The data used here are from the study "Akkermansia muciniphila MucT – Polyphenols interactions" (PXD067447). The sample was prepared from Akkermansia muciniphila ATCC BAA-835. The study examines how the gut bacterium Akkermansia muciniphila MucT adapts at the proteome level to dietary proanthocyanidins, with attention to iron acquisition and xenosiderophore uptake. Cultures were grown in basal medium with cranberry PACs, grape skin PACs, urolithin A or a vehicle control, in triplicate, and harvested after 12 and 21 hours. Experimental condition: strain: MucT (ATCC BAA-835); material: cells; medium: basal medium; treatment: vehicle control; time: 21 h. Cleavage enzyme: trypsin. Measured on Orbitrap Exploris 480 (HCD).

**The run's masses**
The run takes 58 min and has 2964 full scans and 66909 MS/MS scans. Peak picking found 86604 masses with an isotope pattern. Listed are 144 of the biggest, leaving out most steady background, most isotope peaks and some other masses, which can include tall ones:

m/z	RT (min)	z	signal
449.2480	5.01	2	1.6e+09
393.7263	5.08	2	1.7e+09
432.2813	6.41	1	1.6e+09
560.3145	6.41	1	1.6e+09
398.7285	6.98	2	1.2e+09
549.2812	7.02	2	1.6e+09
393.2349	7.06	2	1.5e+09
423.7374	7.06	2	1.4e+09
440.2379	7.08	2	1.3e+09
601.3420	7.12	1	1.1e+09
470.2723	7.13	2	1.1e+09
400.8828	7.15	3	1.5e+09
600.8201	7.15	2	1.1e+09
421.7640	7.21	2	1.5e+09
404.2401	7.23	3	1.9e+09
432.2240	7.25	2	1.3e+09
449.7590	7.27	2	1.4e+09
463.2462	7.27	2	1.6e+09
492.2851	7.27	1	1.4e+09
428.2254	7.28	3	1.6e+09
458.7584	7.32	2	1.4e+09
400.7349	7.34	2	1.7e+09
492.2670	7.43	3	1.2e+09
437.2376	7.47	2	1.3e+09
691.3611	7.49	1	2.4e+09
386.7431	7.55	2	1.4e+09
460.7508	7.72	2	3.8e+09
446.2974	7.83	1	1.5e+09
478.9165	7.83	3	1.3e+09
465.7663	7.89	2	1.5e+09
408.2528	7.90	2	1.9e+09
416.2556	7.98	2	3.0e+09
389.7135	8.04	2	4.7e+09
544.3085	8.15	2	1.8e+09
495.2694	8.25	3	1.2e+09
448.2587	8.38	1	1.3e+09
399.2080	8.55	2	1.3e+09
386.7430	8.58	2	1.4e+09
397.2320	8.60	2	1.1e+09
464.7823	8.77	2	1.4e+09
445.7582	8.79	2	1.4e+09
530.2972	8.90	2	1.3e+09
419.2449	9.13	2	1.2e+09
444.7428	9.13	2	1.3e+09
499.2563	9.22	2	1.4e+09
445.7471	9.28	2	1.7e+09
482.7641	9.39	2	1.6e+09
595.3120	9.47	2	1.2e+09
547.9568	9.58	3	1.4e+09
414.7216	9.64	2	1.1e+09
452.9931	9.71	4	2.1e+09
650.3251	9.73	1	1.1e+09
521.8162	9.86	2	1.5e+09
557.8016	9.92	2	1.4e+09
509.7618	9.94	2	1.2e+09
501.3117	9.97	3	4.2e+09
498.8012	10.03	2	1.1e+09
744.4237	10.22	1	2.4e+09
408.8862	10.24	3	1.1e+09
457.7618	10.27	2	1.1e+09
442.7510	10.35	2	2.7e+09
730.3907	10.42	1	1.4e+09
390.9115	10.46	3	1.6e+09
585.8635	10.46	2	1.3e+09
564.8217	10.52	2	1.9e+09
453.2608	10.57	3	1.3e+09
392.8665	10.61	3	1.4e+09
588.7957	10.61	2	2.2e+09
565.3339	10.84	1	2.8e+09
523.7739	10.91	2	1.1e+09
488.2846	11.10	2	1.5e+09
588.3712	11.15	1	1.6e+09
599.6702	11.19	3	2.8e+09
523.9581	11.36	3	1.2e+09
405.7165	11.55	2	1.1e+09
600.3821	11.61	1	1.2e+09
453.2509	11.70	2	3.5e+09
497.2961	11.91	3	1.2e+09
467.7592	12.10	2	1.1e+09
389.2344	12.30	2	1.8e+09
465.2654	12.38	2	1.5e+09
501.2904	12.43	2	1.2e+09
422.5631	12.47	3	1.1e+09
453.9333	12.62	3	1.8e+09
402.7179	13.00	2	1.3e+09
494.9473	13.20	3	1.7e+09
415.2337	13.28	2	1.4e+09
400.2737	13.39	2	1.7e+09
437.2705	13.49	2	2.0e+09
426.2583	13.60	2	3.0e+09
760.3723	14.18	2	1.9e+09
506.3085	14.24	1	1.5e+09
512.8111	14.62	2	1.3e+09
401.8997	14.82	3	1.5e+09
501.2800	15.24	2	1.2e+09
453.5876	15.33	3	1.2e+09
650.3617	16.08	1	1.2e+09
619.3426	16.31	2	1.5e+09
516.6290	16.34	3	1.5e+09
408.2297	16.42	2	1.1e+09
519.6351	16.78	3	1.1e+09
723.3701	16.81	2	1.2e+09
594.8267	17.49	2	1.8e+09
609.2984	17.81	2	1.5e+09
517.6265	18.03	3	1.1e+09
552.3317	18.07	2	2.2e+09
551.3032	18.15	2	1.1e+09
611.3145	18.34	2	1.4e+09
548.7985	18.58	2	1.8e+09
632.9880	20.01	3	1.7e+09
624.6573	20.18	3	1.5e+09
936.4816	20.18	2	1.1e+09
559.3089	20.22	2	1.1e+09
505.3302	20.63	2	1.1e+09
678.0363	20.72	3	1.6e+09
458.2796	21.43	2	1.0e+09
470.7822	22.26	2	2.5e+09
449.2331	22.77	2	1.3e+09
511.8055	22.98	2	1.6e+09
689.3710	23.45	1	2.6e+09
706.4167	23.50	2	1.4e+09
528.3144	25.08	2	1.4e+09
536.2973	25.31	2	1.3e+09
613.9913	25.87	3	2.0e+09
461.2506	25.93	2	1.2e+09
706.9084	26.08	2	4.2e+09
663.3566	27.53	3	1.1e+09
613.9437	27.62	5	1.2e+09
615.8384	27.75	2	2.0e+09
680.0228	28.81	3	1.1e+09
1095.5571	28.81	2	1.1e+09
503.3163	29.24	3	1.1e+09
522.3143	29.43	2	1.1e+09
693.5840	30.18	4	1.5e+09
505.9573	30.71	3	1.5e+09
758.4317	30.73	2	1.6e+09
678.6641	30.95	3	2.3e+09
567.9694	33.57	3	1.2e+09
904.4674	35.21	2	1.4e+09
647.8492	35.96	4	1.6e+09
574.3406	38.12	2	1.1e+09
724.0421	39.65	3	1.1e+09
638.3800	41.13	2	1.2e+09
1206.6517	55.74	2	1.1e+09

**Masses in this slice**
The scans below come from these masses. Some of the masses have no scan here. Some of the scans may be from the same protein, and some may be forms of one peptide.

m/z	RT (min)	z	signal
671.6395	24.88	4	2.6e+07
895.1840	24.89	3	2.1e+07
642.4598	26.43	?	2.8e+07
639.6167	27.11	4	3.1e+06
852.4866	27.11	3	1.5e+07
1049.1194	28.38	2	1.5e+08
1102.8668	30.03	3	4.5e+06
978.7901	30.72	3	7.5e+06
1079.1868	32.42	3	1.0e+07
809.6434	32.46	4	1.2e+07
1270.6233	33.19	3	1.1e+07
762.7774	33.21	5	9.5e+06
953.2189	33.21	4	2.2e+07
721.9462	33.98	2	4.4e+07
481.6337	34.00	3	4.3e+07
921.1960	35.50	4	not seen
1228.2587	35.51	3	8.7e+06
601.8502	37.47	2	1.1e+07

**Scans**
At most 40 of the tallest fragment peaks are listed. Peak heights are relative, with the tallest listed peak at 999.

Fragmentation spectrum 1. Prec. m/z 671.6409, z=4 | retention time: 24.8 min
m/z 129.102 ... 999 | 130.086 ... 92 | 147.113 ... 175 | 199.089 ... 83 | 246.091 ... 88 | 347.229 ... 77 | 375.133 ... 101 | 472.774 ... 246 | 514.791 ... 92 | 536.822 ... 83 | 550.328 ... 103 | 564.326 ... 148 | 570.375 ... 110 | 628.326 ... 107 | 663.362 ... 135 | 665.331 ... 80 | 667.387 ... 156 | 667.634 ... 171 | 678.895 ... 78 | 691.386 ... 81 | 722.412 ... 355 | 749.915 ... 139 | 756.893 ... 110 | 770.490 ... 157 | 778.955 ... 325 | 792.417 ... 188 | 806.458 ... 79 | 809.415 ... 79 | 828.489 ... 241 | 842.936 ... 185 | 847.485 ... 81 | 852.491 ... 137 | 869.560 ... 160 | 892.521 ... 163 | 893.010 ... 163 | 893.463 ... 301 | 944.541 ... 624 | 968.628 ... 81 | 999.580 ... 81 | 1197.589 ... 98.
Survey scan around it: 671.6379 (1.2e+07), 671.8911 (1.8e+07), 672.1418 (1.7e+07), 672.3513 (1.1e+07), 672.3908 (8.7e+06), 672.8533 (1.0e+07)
Marked peaks:
147.113	y1 +K
347.229	y3 +TV
847.485	y8
944.541	y9 +P
472.774	y9²⁺
536.822	y10²⁺ +K
678.895	y13²⁺ +NGL
722.412	y14²⁺ +S
778.955	y15²⁺ +I
828.489	y16²⁺ +V
892.521	y17²⁺ +Q
999.580	y19²⁺ +TL
852.491	y25³⁺
514.791	b10²⁺
564.326	b11²⁺ +V
749.915	b15²⁺
806.458	b16²⁺ +L
129.102	y1-H2O
130.086	y1-NH3
667.387	prec-NH3⁴⁺
667.634	prec-NH3⁴⁺ M+1
Candidate: KGESGKVTLQVISNGLKPAQTTVTVK
P(correct): 0.99
Lower-ranked matches: none
Protein: Glycoside hydrolase family 2 sugar binding (Amuc_0290, B2UMS6)

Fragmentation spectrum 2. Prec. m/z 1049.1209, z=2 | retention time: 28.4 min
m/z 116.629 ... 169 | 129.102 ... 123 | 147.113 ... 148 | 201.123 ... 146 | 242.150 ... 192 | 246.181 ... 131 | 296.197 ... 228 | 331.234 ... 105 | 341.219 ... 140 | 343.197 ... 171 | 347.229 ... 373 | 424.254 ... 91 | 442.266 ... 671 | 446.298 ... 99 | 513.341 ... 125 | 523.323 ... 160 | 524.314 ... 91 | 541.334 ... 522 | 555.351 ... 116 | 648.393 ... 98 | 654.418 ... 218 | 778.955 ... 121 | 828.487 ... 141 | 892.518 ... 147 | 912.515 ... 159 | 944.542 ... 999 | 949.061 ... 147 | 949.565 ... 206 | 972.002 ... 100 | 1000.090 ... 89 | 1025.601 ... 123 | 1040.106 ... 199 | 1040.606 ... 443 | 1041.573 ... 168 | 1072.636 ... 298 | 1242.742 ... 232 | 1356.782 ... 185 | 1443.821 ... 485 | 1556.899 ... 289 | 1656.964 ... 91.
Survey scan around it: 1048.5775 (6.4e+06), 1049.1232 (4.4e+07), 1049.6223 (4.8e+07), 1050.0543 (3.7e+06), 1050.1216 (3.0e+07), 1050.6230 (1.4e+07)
Compared with scan 1, this peptide measures about 586.31 Da lighter. Recurring here: that scan's y1, y3, y9, y15²⁺, y16²⁺ and y17²⁺.
Marked peaks:
147.113	y1 +K
246.181	y2 +V
347.229	y3 +T
446.298	y4 +V
648.393	y6 +TT
944.542	y9 +PAQ
1072.636	y10 +K
1242.742	y12 +GL
1356.782	y13 +N
1443.821	y14 +S
1556.899	y15 +I
778.955	y15²⁺
828.487	y16²⁺ +V
892.518	y17²⁺ +Q
949.061	y18²⁺ +L
201.123	b2 +VT
442.266	b4 +LQ
541.334	b5 +V
654.418	b6 +I
912.515	b9 +SNG
1025.601	b10 +L
129.102	y1-H2O
296.197	b3-H2O
424.254	b4-H2O
523.323	b5-H2O
513.341	a5
1040.106	prec-H2O²⁺
1040.606	prec-NH3²⁺
242.150	int LQ
341.219	int LQV
343.197	int TLQ
949.565	y18²⁺ M+1
Candidate: VTLQVISNGLKPAQTTVTVK
P(correct): 0.99
Lower-ranked matches: none
Protein: Glycoside hydrolase family 2 sugar binding (Amuc_0290, B2UMS6)

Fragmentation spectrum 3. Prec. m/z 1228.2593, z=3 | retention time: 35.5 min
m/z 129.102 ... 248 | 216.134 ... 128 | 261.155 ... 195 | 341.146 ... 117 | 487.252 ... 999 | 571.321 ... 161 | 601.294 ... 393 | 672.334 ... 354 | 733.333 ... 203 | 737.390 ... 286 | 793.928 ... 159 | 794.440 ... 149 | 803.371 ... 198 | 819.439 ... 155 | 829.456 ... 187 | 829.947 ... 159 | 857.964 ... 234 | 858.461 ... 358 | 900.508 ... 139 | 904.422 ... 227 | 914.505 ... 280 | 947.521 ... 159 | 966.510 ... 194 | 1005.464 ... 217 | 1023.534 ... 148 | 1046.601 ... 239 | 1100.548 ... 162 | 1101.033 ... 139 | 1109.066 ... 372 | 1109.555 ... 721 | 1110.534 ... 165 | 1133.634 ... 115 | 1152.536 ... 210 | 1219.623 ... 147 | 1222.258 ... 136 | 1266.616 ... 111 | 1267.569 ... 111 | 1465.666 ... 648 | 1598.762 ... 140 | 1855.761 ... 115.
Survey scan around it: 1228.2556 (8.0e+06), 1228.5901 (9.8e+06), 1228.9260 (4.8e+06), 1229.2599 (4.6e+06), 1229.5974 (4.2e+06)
Marked peaks:
261.155	y2 +NK
487.252	y4 +PE
601.294	y5 +N
672.334	y6 +A
803.371	y7 +M
904.422	y8 +T
1005.464	y9 +T
1152.536	y10 +F
1267.569	y11 +D
1465.666	y13 +PT
733.333	y13²⁺
1855.761	y17
216.134	b2 +SK
571.321	b5 +NQL
819.439	b7 +TF
947.521	b8 +K
1046.601	b9 +V
1133.634	b10 +S
737.390	b14²⁺
793.928	b15²⁺ +I
829.456	b16²⁺ +A
857.964	b17²⁺ +G
914.505	b18²⁺ +I
1023.534	b20²⁺ +CN[+0.9840]
1109.555	b22²⁺ +GD
1598.762	b31²⁺
129.102	y1-H2O
1100.548	b22-H2O²⁺
1101.033	b22-NH3²⁺
1222.258	prec-H2O³⁺
341.146	int NPE
858.461	b17²⁺ M+1
Candidate: SKNQLTFKVSGPADIAGICN[+0.9840]GDPTDFTTMANPENK
P(correct): 0.80
Lower-ranked matches: SKNQLTFKVSGPADIAGICNGDPTDFTTMANPENK as its M+1 isotope (0.15)
Protein: Glycoside hydrolase family 2 sugar binding (Amuc_0290, B2UMS6)

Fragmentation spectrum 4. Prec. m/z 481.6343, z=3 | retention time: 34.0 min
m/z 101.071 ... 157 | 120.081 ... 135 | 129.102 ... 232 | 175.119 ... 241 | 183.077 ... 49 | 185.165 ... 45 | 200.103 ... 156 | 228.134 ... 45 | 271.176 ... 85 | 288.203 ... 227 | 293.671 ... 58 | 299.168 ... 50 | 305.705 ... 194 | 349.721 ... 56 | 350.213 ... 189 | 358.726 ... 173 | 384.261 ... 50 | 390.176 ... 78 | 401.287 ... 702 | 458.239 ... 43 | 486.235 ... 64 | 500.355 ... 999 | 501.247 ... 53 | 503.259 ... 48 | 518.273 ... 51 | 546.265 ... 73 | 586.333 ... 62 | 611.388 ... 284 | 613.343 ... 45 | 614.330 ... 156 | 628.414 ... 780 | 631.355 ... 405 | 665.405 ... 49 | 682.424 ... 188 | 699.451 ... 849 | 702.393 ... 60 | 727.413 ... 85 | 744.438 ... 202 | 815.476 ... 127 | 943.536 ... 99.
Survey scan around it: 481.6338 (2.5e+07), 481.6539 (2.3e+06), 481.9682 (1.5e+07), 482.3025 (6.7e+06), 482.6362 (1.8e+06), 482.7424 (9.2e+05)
Marked peaks:
175.119	y1 +R
288.203	y2 +L
401.287	y3 +I
500.355	y4 +V
628.414	y5 +Q
699.451	y6 +A
665.405	y12²⁺
631.355	b6
744.438	b7 +L
815.476	b8 +A
943.536	b9 +Q
271.176	y2-NH3
384.261	y3-NH3
611.388	y5-NH3
682.424	y6-NH3
613.343	b6-H2O
614.330	b6-NH3
727.413	b7-NH3
200.103	int AQ
228.134	int QV
390.176	int AFNG
101.071	Imm-Q
120.081	Imm-F
Candidate: IKAFNGLAQVILR
P(correct): 0.99
Lower-ranked matches: none
Protein: Glycoside hydrolase family 2 sugar binding (Amuc_0290, B2UMS6)

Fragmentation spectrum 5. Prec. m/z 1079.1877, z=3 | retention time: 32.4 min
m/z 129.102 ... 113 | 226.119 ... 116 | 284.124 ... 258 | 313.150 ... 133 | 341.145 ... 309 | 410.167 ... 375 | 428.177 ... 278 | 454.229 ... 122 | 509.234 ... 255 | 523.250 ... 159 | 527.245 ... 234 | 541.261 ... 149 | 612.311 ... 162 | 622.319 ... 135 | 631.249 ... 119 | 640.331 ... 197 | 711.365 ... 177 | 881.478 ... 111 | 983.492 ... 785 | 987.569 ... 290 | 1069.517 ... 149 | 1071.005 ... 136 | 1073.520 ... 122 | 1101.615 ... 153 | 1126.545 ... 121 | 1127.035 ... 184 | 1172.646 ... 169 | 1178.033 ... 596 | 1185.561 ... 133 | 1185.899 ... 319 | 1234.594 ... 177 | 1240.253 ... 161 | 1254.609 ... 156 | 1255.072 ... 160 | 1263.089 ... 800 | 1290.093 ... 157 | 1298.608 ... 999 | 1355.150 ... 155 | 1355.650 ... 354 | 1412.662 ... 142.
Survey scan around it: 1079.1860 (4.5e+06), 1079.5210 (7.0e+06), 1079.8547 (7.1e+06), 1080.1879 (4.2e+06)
Marked peaks:
987.569	y8
1101.615	y9 +N
1172.646	y10 +A
983.492	y17²⁺
1069.517	y19²⁺ +GD
1126.545	y20²⁺ +N
1178.033	y21²⁺ +C
1234.594	y22²⁺ +I
1263.089	y23²⁺ +G
1298.608	y24²⁺ +A
1355.150	y25²⁺ +I
1412.662	y26²⁺ +D
527.245	b6
640.331	b7 +I
711.365	b8 +A
881.478	b10 +GI
129.102	y1-H2O
1290.093	y24-NH3²⁺
226.119	b3-H2O
509.234	b6-H2O
622.319	b7-H2O
1073.520	prec-NH3³⁺
284.124	int PAD
313.150	int SGPA
341.145	int NPE
1355.650	y25²⁺ M+1
Candidate: VSGPADIAGICNGDPTDFTTMANPENKKIMK
P(correct): 0.90
Lower-ranked matches: none
Protein: Glycoside hydrolase family 2 sugar binding (Amuc_0290, B2UMS6)

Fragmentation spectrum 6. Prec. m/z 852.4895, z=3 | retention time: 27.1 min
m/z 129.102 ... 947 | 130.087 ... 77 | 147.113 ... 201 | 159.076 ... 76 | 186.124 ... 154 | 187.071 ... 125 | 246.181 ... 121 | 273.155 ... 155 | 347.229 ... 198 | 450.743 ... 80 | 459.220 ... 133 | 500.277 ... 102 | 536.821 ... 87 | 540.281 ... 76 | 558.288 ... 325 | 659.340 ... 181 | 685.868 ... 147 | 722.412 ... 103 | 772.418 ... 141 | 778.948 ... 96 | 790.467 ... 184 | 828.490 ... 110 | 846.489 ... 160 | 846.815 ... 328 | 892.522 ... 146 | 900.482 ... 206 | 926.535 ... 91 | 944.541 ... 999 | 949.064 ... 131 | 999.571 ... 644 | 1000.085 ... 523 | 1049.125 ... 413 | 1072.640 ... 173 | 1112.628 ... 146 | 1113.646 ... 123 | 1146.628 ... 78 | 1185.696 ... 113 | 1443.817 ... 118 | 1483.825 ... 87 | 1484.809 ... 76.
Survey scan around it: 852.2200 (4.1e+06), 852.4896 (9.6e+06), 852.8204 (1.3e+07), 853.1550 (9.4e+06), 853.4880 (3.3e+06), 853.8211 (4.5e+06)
Compared with scan 1, the neutral mass is about 128.09 Da lighter. Shared peaks include that scan's y1, y3, y9, y10²⁺, y14²⁺, y15²⁺, y16²⁺ and y17²⁺. Shifted by that mass, divided by the ion's charge: that scan's b10²⁺ to 450.743 (b9²⁺ here), b11²⁺ to 500.277 (b10²⁺ here), b15²⁺ to 685.868 (b14²⁺ here).
Marked peaks:
147.113	y1 +K
246.181	y2 +V
347.229	y3 +T
944.541	y9
1072.640	y10 +K
536.821	y10²⁺
1443.817	y14
722.412	y14²⁺
778.948	y15²⁺ +I
828.490	y16²⁺ +V
892.522	y17²⁺ +Q
949.064	y18²⁺ +L
1049.125	y20²⁺ +VT
790.467	y23³⁺ +SGK
187.071	b2 +GE
459.220	b5 +SGK
558.288	b6 +V
659.340	b7 +T
772.418	b8 +L
900.482	b9 +Q
450.743	b9²⁺
500.277	b10²⁺ +V
1112.628	b11 +I
685.868	b14²⁺ +SNG
1483.825	b15 +L
129.102	y1-H2O
130.087	y1-NH3
926.535	y9-H2O
540.281	b6-H2O
1146.628	b23-H2O²⁺
159.076	a2
846.489	prec-H2O³⁺
846.815	prec-NH3³⁺
186.124	int GK
273.155	int SGK
Candidate: GESGKVTLQVISNGLKPAQTTVTVK
P(correct): 0.99
Lower-ranked matches: none
Protein: Glycoside hydrolase family 2 sugar binding (Amuc_0290, B2UMS6)

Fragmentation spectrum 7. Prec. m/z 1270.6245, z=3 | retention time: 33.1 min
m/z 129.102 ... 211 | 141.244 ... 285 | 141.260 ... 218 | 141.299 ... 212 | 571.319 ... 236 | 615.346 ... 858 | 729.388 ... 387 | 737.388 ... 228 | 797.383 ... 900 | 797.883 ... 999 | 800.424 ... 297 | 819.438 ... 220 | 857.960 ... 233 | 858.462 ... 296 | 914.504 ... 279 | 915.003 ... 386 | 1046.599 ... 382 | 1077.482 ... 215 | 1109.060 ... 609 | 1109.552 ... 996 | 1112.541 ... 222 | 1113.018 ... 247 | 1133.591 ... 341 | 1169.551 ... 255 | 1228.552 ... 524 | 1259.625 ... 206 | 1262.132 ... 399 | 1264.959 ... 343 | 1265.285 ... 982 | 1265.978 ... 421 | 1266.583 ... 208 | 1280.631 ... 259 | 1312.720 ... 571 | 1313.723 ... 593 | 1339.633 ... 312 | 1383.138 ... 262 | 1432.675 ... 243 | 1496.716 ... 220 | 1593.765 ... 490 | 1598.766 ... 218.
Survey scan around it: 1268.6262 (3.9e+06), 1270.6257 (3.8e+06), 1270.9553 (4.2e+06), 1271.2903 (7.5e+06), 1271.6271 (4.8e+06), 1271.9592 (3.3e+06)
Marked peaks:
615.346	y5
729.388	y6 +N
800.424	y7 +A
1280.631	y11
1496.716	y13 +TD
1593.765	y14 +P
797.383	y14²⁺
571.319	b5
819.438	b7 +TF
1046.599	b9 +KV
737.388	b14²⁺
857.960	b17²⁺ +IAG
914.504	b18²⁺ +I
1109.060	b22²⁺
129.102	y1-H2O
797.883	y14²⁺ M+1
858.462	b17²⁺ M+1
915.003	b18²⁺ M+1
1109.552	b22²⁺ M+1
Candidate: SKNQLTFKVSGPADIAGICNGDPTDFTTMANPENKK
P(correct): 0.90
Lower-ranked matches: none
Protein: Glycoside hydrolase family 2 sugar binding (Amuc_0290, B2UMS6)

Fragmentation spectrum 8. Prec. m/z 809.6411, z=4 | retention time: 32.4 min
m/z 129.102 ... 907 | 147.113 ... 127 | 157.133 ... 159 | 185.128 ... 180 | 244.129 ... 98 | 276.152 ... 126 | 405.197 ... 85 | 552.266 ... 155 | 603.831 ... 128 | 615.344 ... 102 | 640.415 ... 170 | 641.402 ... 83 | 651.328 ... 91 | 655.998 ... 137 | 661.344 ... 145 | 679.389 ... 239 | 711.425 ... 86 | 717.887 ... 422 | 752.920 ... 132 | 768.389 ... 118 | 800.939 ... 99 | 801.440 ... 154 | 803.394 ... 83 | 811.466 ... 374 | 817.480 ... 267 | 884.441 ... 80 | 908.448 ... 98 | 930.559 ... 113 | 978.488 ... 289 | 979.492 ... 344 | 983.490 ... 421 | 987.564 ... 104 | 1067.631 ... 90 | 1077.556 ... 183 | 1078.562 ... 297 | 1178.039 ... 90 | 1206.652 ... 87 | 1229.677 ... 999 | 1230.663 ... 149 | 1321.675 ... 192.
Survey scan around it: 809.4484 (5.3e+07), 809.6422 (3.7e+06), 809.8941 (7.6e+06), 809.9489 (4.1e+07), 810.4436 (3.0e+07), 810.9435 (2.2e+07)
The same neutral mass as scan 5, in a different charge state and at about the same time. Recurring here: that scan's y8, y17²⁺ and y21²⁺.
Marked peaks:
147.113	y1 +K
987.564	y8
884.441	y15²⁺
983.490	y17²⁺ +PT
655.998	y17³⁺
1178.039	y21²⁺
244.129	b3 +VSG
768.389	b9
129.102	y1-H2O
Candidate: VSGPADIAGICNGDPTDFTTMANPENKKIMK
P(correct): 0.60
Lower-ranked matches: none
Protein: Glycoside hydrolase family 2 sugar binding (Amuc_0290, B2UMS6), if the peptide is right
Probable second peptide in the scan: DFKPSDLPPYTLVK, charge 2, m/z 810.44; its peaks: b7 803.394, y7 817.480, y8 930.559, y11 1229.677

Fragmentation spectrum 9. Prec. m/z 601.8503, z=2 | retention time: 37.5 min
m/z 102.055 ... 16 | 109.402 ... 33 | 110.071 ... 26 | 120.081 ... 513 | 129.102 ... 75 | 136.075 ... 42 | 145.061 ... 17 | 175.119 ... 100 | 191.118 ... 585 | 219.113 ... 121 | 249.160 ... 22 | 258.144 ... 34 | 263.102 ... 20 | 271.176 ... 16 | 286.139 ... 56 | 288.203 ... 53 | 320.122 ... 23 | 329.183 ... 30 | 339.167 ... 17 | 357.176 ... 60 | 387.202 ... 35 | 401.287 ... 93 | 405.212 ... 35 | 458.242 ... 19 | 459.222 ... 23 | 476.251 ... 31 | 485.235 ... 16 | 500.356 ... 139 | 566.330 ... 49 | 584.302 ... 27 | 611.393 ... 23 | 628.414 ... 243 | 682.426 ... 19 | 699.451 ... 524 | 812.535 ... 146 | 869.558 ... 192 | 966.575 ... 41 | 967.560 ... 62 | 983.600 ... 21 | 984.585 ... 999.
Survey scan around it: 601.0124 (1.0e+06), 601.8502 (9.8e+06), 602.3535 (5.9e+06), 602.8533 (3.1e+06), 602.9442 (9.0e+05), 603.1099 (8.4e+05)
Compared with scan 4, this peptide measures about 240.20 Da lighter. Shared peaks include scan 4's y1, y2, y3, y4, y5 and y6.
Marked peaks:
175.119	y1 +R
288.203	y2 +L
401.287	y3 +I
500.356	y4 +V
628.414	y5 +Q
699.451	y6 +A
812.535	y7 +L
869.558	y8 +G
984.585	y9 +N[+0.9840]
566.330	y10²⁺ +F
219.113	b2 +AF
271.176	y2-NH3
611.393	y5-NH3
682.426	y6-NH3
967.560	y9-NH3
191.118	a2
263.102	int FN[+0.9840]
286.139	int N[+0.9840]GL
320.122	int FN[+0.9840]G
357.176	int N[+0.9840]GLA
120.081	Imm-F
Candidate: AFN[+0.9840]GLAQVILR
P(correct): 0.99
Lower-ranked matches: none
Protein: Glycoside hydrolase family 2 sugar binding (Amuc_0290, B2UMS6)

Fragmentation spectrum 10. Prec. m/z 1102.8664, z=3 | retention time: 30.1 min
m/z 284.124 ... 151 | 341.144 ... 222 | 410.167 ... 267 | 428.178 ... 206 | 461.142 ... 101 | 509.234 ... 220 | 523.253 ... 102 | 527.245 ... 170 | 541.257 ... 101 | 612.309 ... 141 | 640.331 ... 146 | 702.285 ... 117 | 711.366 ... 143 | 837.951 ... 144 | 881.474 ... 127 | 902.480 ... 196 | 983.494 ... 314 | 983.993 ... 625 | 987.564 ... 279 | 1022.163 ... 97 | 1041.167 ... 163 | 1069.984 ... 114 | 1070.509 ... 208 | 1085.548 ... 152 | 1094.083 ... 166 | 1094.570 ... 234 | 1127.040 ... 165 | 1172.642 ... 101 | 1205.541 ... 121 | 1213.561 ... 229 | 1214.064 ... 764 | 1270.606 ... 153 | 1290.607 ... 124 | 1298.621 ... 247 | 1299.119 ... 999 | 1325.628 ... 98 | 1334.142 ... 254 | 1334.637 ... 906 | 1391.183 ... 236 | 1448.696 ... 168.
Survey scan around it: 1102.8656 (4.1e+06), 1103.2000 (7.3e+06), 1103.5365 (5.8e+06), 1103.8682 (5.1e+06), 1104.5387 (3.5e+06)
Marked peaks:
987.564	y8
1172.642	y10 +AN
983.494	y17²⁺
1213.561	y21²⁺
1298.621	y23²⁺ +GI
1334.142	y24²⁺ +A
527.245	b6
640.331	b7 +I
711.366	b8 +A
881.474	b10 +GI
1325.628	y24-NH3²⁺
509.234	b6-H2O
284.124	int PAD
341.144	int NPE
461.142	int C[+71.0371]NGD
983.993	y17²⁺ M+1
Candidate: VSGPADIAGIC[+71.0371]NGDPTDFTTMANPENKKIMK
P(correct): 0.35
Lower-ranked matches: none
Protein: Glycoside hydrolase family 2 sugar binding (Amuc_0290, B2UMS6), if the peptide is right

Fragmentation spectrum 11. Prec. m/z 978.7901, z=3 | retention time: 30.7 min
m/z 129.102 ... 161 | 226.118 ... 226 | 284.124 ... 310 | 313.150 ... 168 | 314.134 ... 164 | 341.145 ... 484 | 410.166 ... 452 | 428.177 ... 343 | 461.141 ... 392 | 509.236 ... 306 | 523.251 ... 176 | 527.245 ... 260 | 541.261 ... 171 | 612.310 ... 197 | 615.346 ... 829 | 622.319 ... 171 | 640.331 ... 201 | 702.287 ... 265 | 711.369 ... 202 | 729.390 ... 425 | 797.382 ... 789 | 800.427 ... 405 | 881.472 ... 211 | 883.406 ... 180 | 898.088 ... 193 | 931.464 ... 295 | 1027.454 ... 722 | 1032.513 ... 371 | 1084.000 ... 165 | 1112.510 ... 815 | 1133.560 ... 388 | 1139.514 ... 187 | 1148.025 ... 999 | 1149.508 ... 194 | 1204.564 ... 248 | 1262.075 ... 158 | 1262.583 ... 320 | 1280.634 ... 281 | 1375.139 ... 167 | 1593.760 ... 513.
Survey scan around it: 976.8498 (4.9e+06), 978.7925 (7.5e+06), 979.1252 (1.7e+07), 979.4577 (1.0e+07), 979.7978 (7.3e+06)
Against scan 5, this peptide measures about 301.19 Da lighter. The peaks in common include scan 5's b6, b7, b8 and b10. Moved by the same mass, divided by the ion's charge: scan 5's y9 to 800.427 (y7 here), y21²⁺ to 1027.454 (y18²⁺ here), y22²⁺ to 1084.000 (y19²⁺ here), y23²⁺ to 1112.510 (y20²⁺ here), y24²⁺ to 1148.025 (y21²⁺ here).
Marked peaks:
615.346	y5
729.390	y6 +N
800.427	y7 +A
931.464	y8 +M
1032.513	y9 +T
1133.560	y10 +T
1280.634	y11 +F
1593.760	y14 +PTD
797.382	y14²⁺
883.406	y16²⁺ +GD
1027.454	y18²⁺ +C[+71.0371]N
1084.000	y19²⁺ +I
1112.510	y20²⁺ +G
1148.025	y21²⁺ +A
1204.564	y22²⁺ +I
1262.075	y23²⁺ +D
527.245	b6
640.331	b7 +I
711.369	b8 +A
881.472	b10 +GI
129.102	y1-H2O
1139.514	y21-NH3²⁺
226.118	b3-H2O
509.236	b6-H2O
622.319	b7-H2O
284.124	int PAD
313.150	int SGPA
314.134	int DPT
341.145	int NPE
1262.583	y23²⁺ M+1
Candidate: VSGPADIAGIC[+71.0371]NGDPTDFTTMANPENKK
P(correct): 0.75
Lower-ranked matches: none
Protein: Glycoside hydrolase family 2 sugar binding (Amuc_0290, B2UMS6), if the peptide is right

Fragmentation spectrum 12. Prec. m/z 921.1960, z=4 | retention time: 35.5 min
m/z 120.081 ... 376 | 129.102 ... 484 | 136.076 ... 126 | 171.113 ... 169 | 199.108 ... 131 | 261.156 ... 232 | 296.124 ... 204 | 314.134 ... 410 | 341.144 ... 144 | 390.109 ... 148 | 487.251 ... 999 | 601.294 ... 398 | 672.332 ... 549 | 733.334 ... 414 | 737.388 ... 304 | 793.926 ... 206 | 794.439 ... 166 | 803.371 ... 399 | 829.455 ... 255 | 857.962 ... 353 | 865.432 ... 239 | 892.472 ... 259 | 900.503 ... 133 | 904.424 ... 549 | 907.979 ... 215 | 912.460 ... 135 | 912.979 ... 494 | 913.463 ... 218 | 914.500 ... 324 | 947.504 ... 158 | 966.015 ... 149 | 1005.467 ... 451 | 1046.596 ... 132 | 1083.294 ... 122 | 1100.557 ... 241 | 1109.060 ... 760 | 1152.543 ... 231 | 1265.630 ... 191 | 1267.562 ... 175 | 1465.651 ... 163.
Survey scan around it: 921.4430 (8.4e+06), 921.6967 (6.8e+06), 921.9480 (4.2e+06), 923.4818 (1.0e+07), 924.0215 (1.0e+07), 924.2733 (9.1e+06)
Against scan 7, the neutral mass is about 128.10 Da lighter. Shared peaks include that scan's b9, b14²⁺, b17²⁺, b18²⁺ and b22²⁺. Shifted by that mass: that scan's y5 to 487.251 (y4 here), y6 to 601.294 (y5 here), y7 to 672.332 (y6 here), y11 to 1152.543 (y10 here), y14 to 1465.651 (y13 here).
Marked peaks:
261.156	y2 +NK
487.251	y4 +PE
601.294	y5 +N
672.332	y6 +A
803.371	y7 +M
904.424	y8 +T
1005.467	y9 +T
1152.543	y10 +F
1267.562	y11 +D
1465.651	y13 +PT
733.334	y13²⁺
1046.596	b9
737.388	b14²⁺
793.926	b15²⁺ +I
829.455	b16²⁺ +A
857.962	b17²⁺ +G
914.500	b18²⁺ +I
966.015	b19²⁺ +C
1109.060	b22²⁺ +NGD
1265.630	b25²⁺ +PTD
129.102	y1-H2O
199.108	b2-NH3
171.113	int GI
296.124	int DPT-H2O
314.134	int DPT
341.144	int NPE
390.109	int CNGD
120.081	Imm-F
Candidate: SKNQLTFKVSGPADIAGICNGDPTDFTTMANPENK
P(correct): 0.99
Lower-ranked matches: none
Protein: Glycoside hydrolase family 2 sugar binding (Amuc_0290, B2UMS6)

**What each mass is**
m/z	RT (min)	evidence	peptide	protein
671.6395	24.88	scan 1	KGESGKVTLQVISNGLKPAQTTVTVK	Glycoside hydrolase family 2 sugar binding (B2UMS6)
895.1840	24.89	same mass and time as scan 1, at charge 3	KGESGKVTLQVISNGLKPAQTTVTVK	Glycoside hydrolase family 2 sugar binding (B2UMS6)
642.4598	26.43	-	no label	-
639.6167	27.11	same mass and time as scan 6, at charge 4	GESGKVTLQVISNGLKPAQTTVTVK	Glycoside hydrolase family 2 sugar binding (B2UMS6)
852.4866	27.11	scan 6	GESGKVTLQVISNGLKPAQTTVTVK	Glycoside hydrolase family 2 sugar binding (B2UMS6)
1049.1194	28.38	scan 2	VTLQVISNGLKPAQTTVTVK	Glycoside hydrolase family 2 sugar binding (B2UMS6)
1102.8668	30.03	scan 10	VSGPADIAGIC[+71.0371]NGDPTDFTTMANPENKKIMK (only a guess)	Glycoside hydrolase family 2 sugar binding (B2UMS6), if the peptide is right
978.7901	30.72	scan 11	VSGPADIAGIC[+71.0371]NGDPTDFTTMANPENKK (uncertain)	Glycoside hydrolase family 2 sugar binding (B2UMS6), if the peptide is right
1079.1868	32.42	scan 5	VSGPADIAGICNGDPTDFTTMANPENKKIMK	Glycoside hydrolase family 2 sugar binding (B2UMS6)
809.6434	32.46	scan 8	VSGPADIAGICNGDPTDFTTMANPENKKIMK (uncertain)	Glycoside hydrolase family 2 sugar binding (B2UMS6), if the peptide is right
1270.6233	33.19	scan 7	SKNQLTFKVSGPADIAGICNGDPTDFTTMANPENKK	Glycoside hydrolase family 2 sugar binding (B2UMS6)
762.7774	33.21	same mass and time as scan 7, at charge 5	SKNQLTFKVSGPADIAGICNGDPTDFTTMANPENKK	Glycoside hydrolase family 2 sugar binding (B2UMS6)
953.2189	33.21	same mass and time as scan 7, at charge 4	SKNQLTFKVSGPADIAGICNGDPTDFTTMANPENKK	Glycoside hydrolase family 2 sugar binding (B2UMS6)
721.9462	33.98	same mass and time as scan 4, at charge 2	IKAFNGLAQVILR	Glycoside hydrolase family 2 sugar binding (B2UMS6)
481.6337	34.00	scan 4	IKAFNGLAQVILR	Glycoside hydrolase family 2 sugar binding (B2UMS6)
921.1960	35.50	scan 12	SKNQLTFKVSGPADIAGICNGDPTDFTTMANPENK	Glycoside hydrolase family 2 sugar binding (B2UMS6)
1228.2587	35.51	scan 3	SKNQLTFKVSGPADIAGICN[+0.9840]GDPTDFTTMANPENK (uncertain)	Glycoside hydrolase family 2 sugar binding (B2UMS6)
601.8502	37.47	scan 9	AFN[+0.9840]GLAQVILR	Glycoside hydrolase family 2 sugar binding (B2UMS6)

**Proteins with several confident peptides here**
- Scans 1, 2, 3, 4, 5, 6, 7, 9 and 12: 8 peptides of Glycoside hydrolase family 2 sugar binding (Amuc_0290, B2UMS6). These scans cover residues 907-958 and 961-986 of its 986 residues. Scans 8, 10 and 11 may belong here too.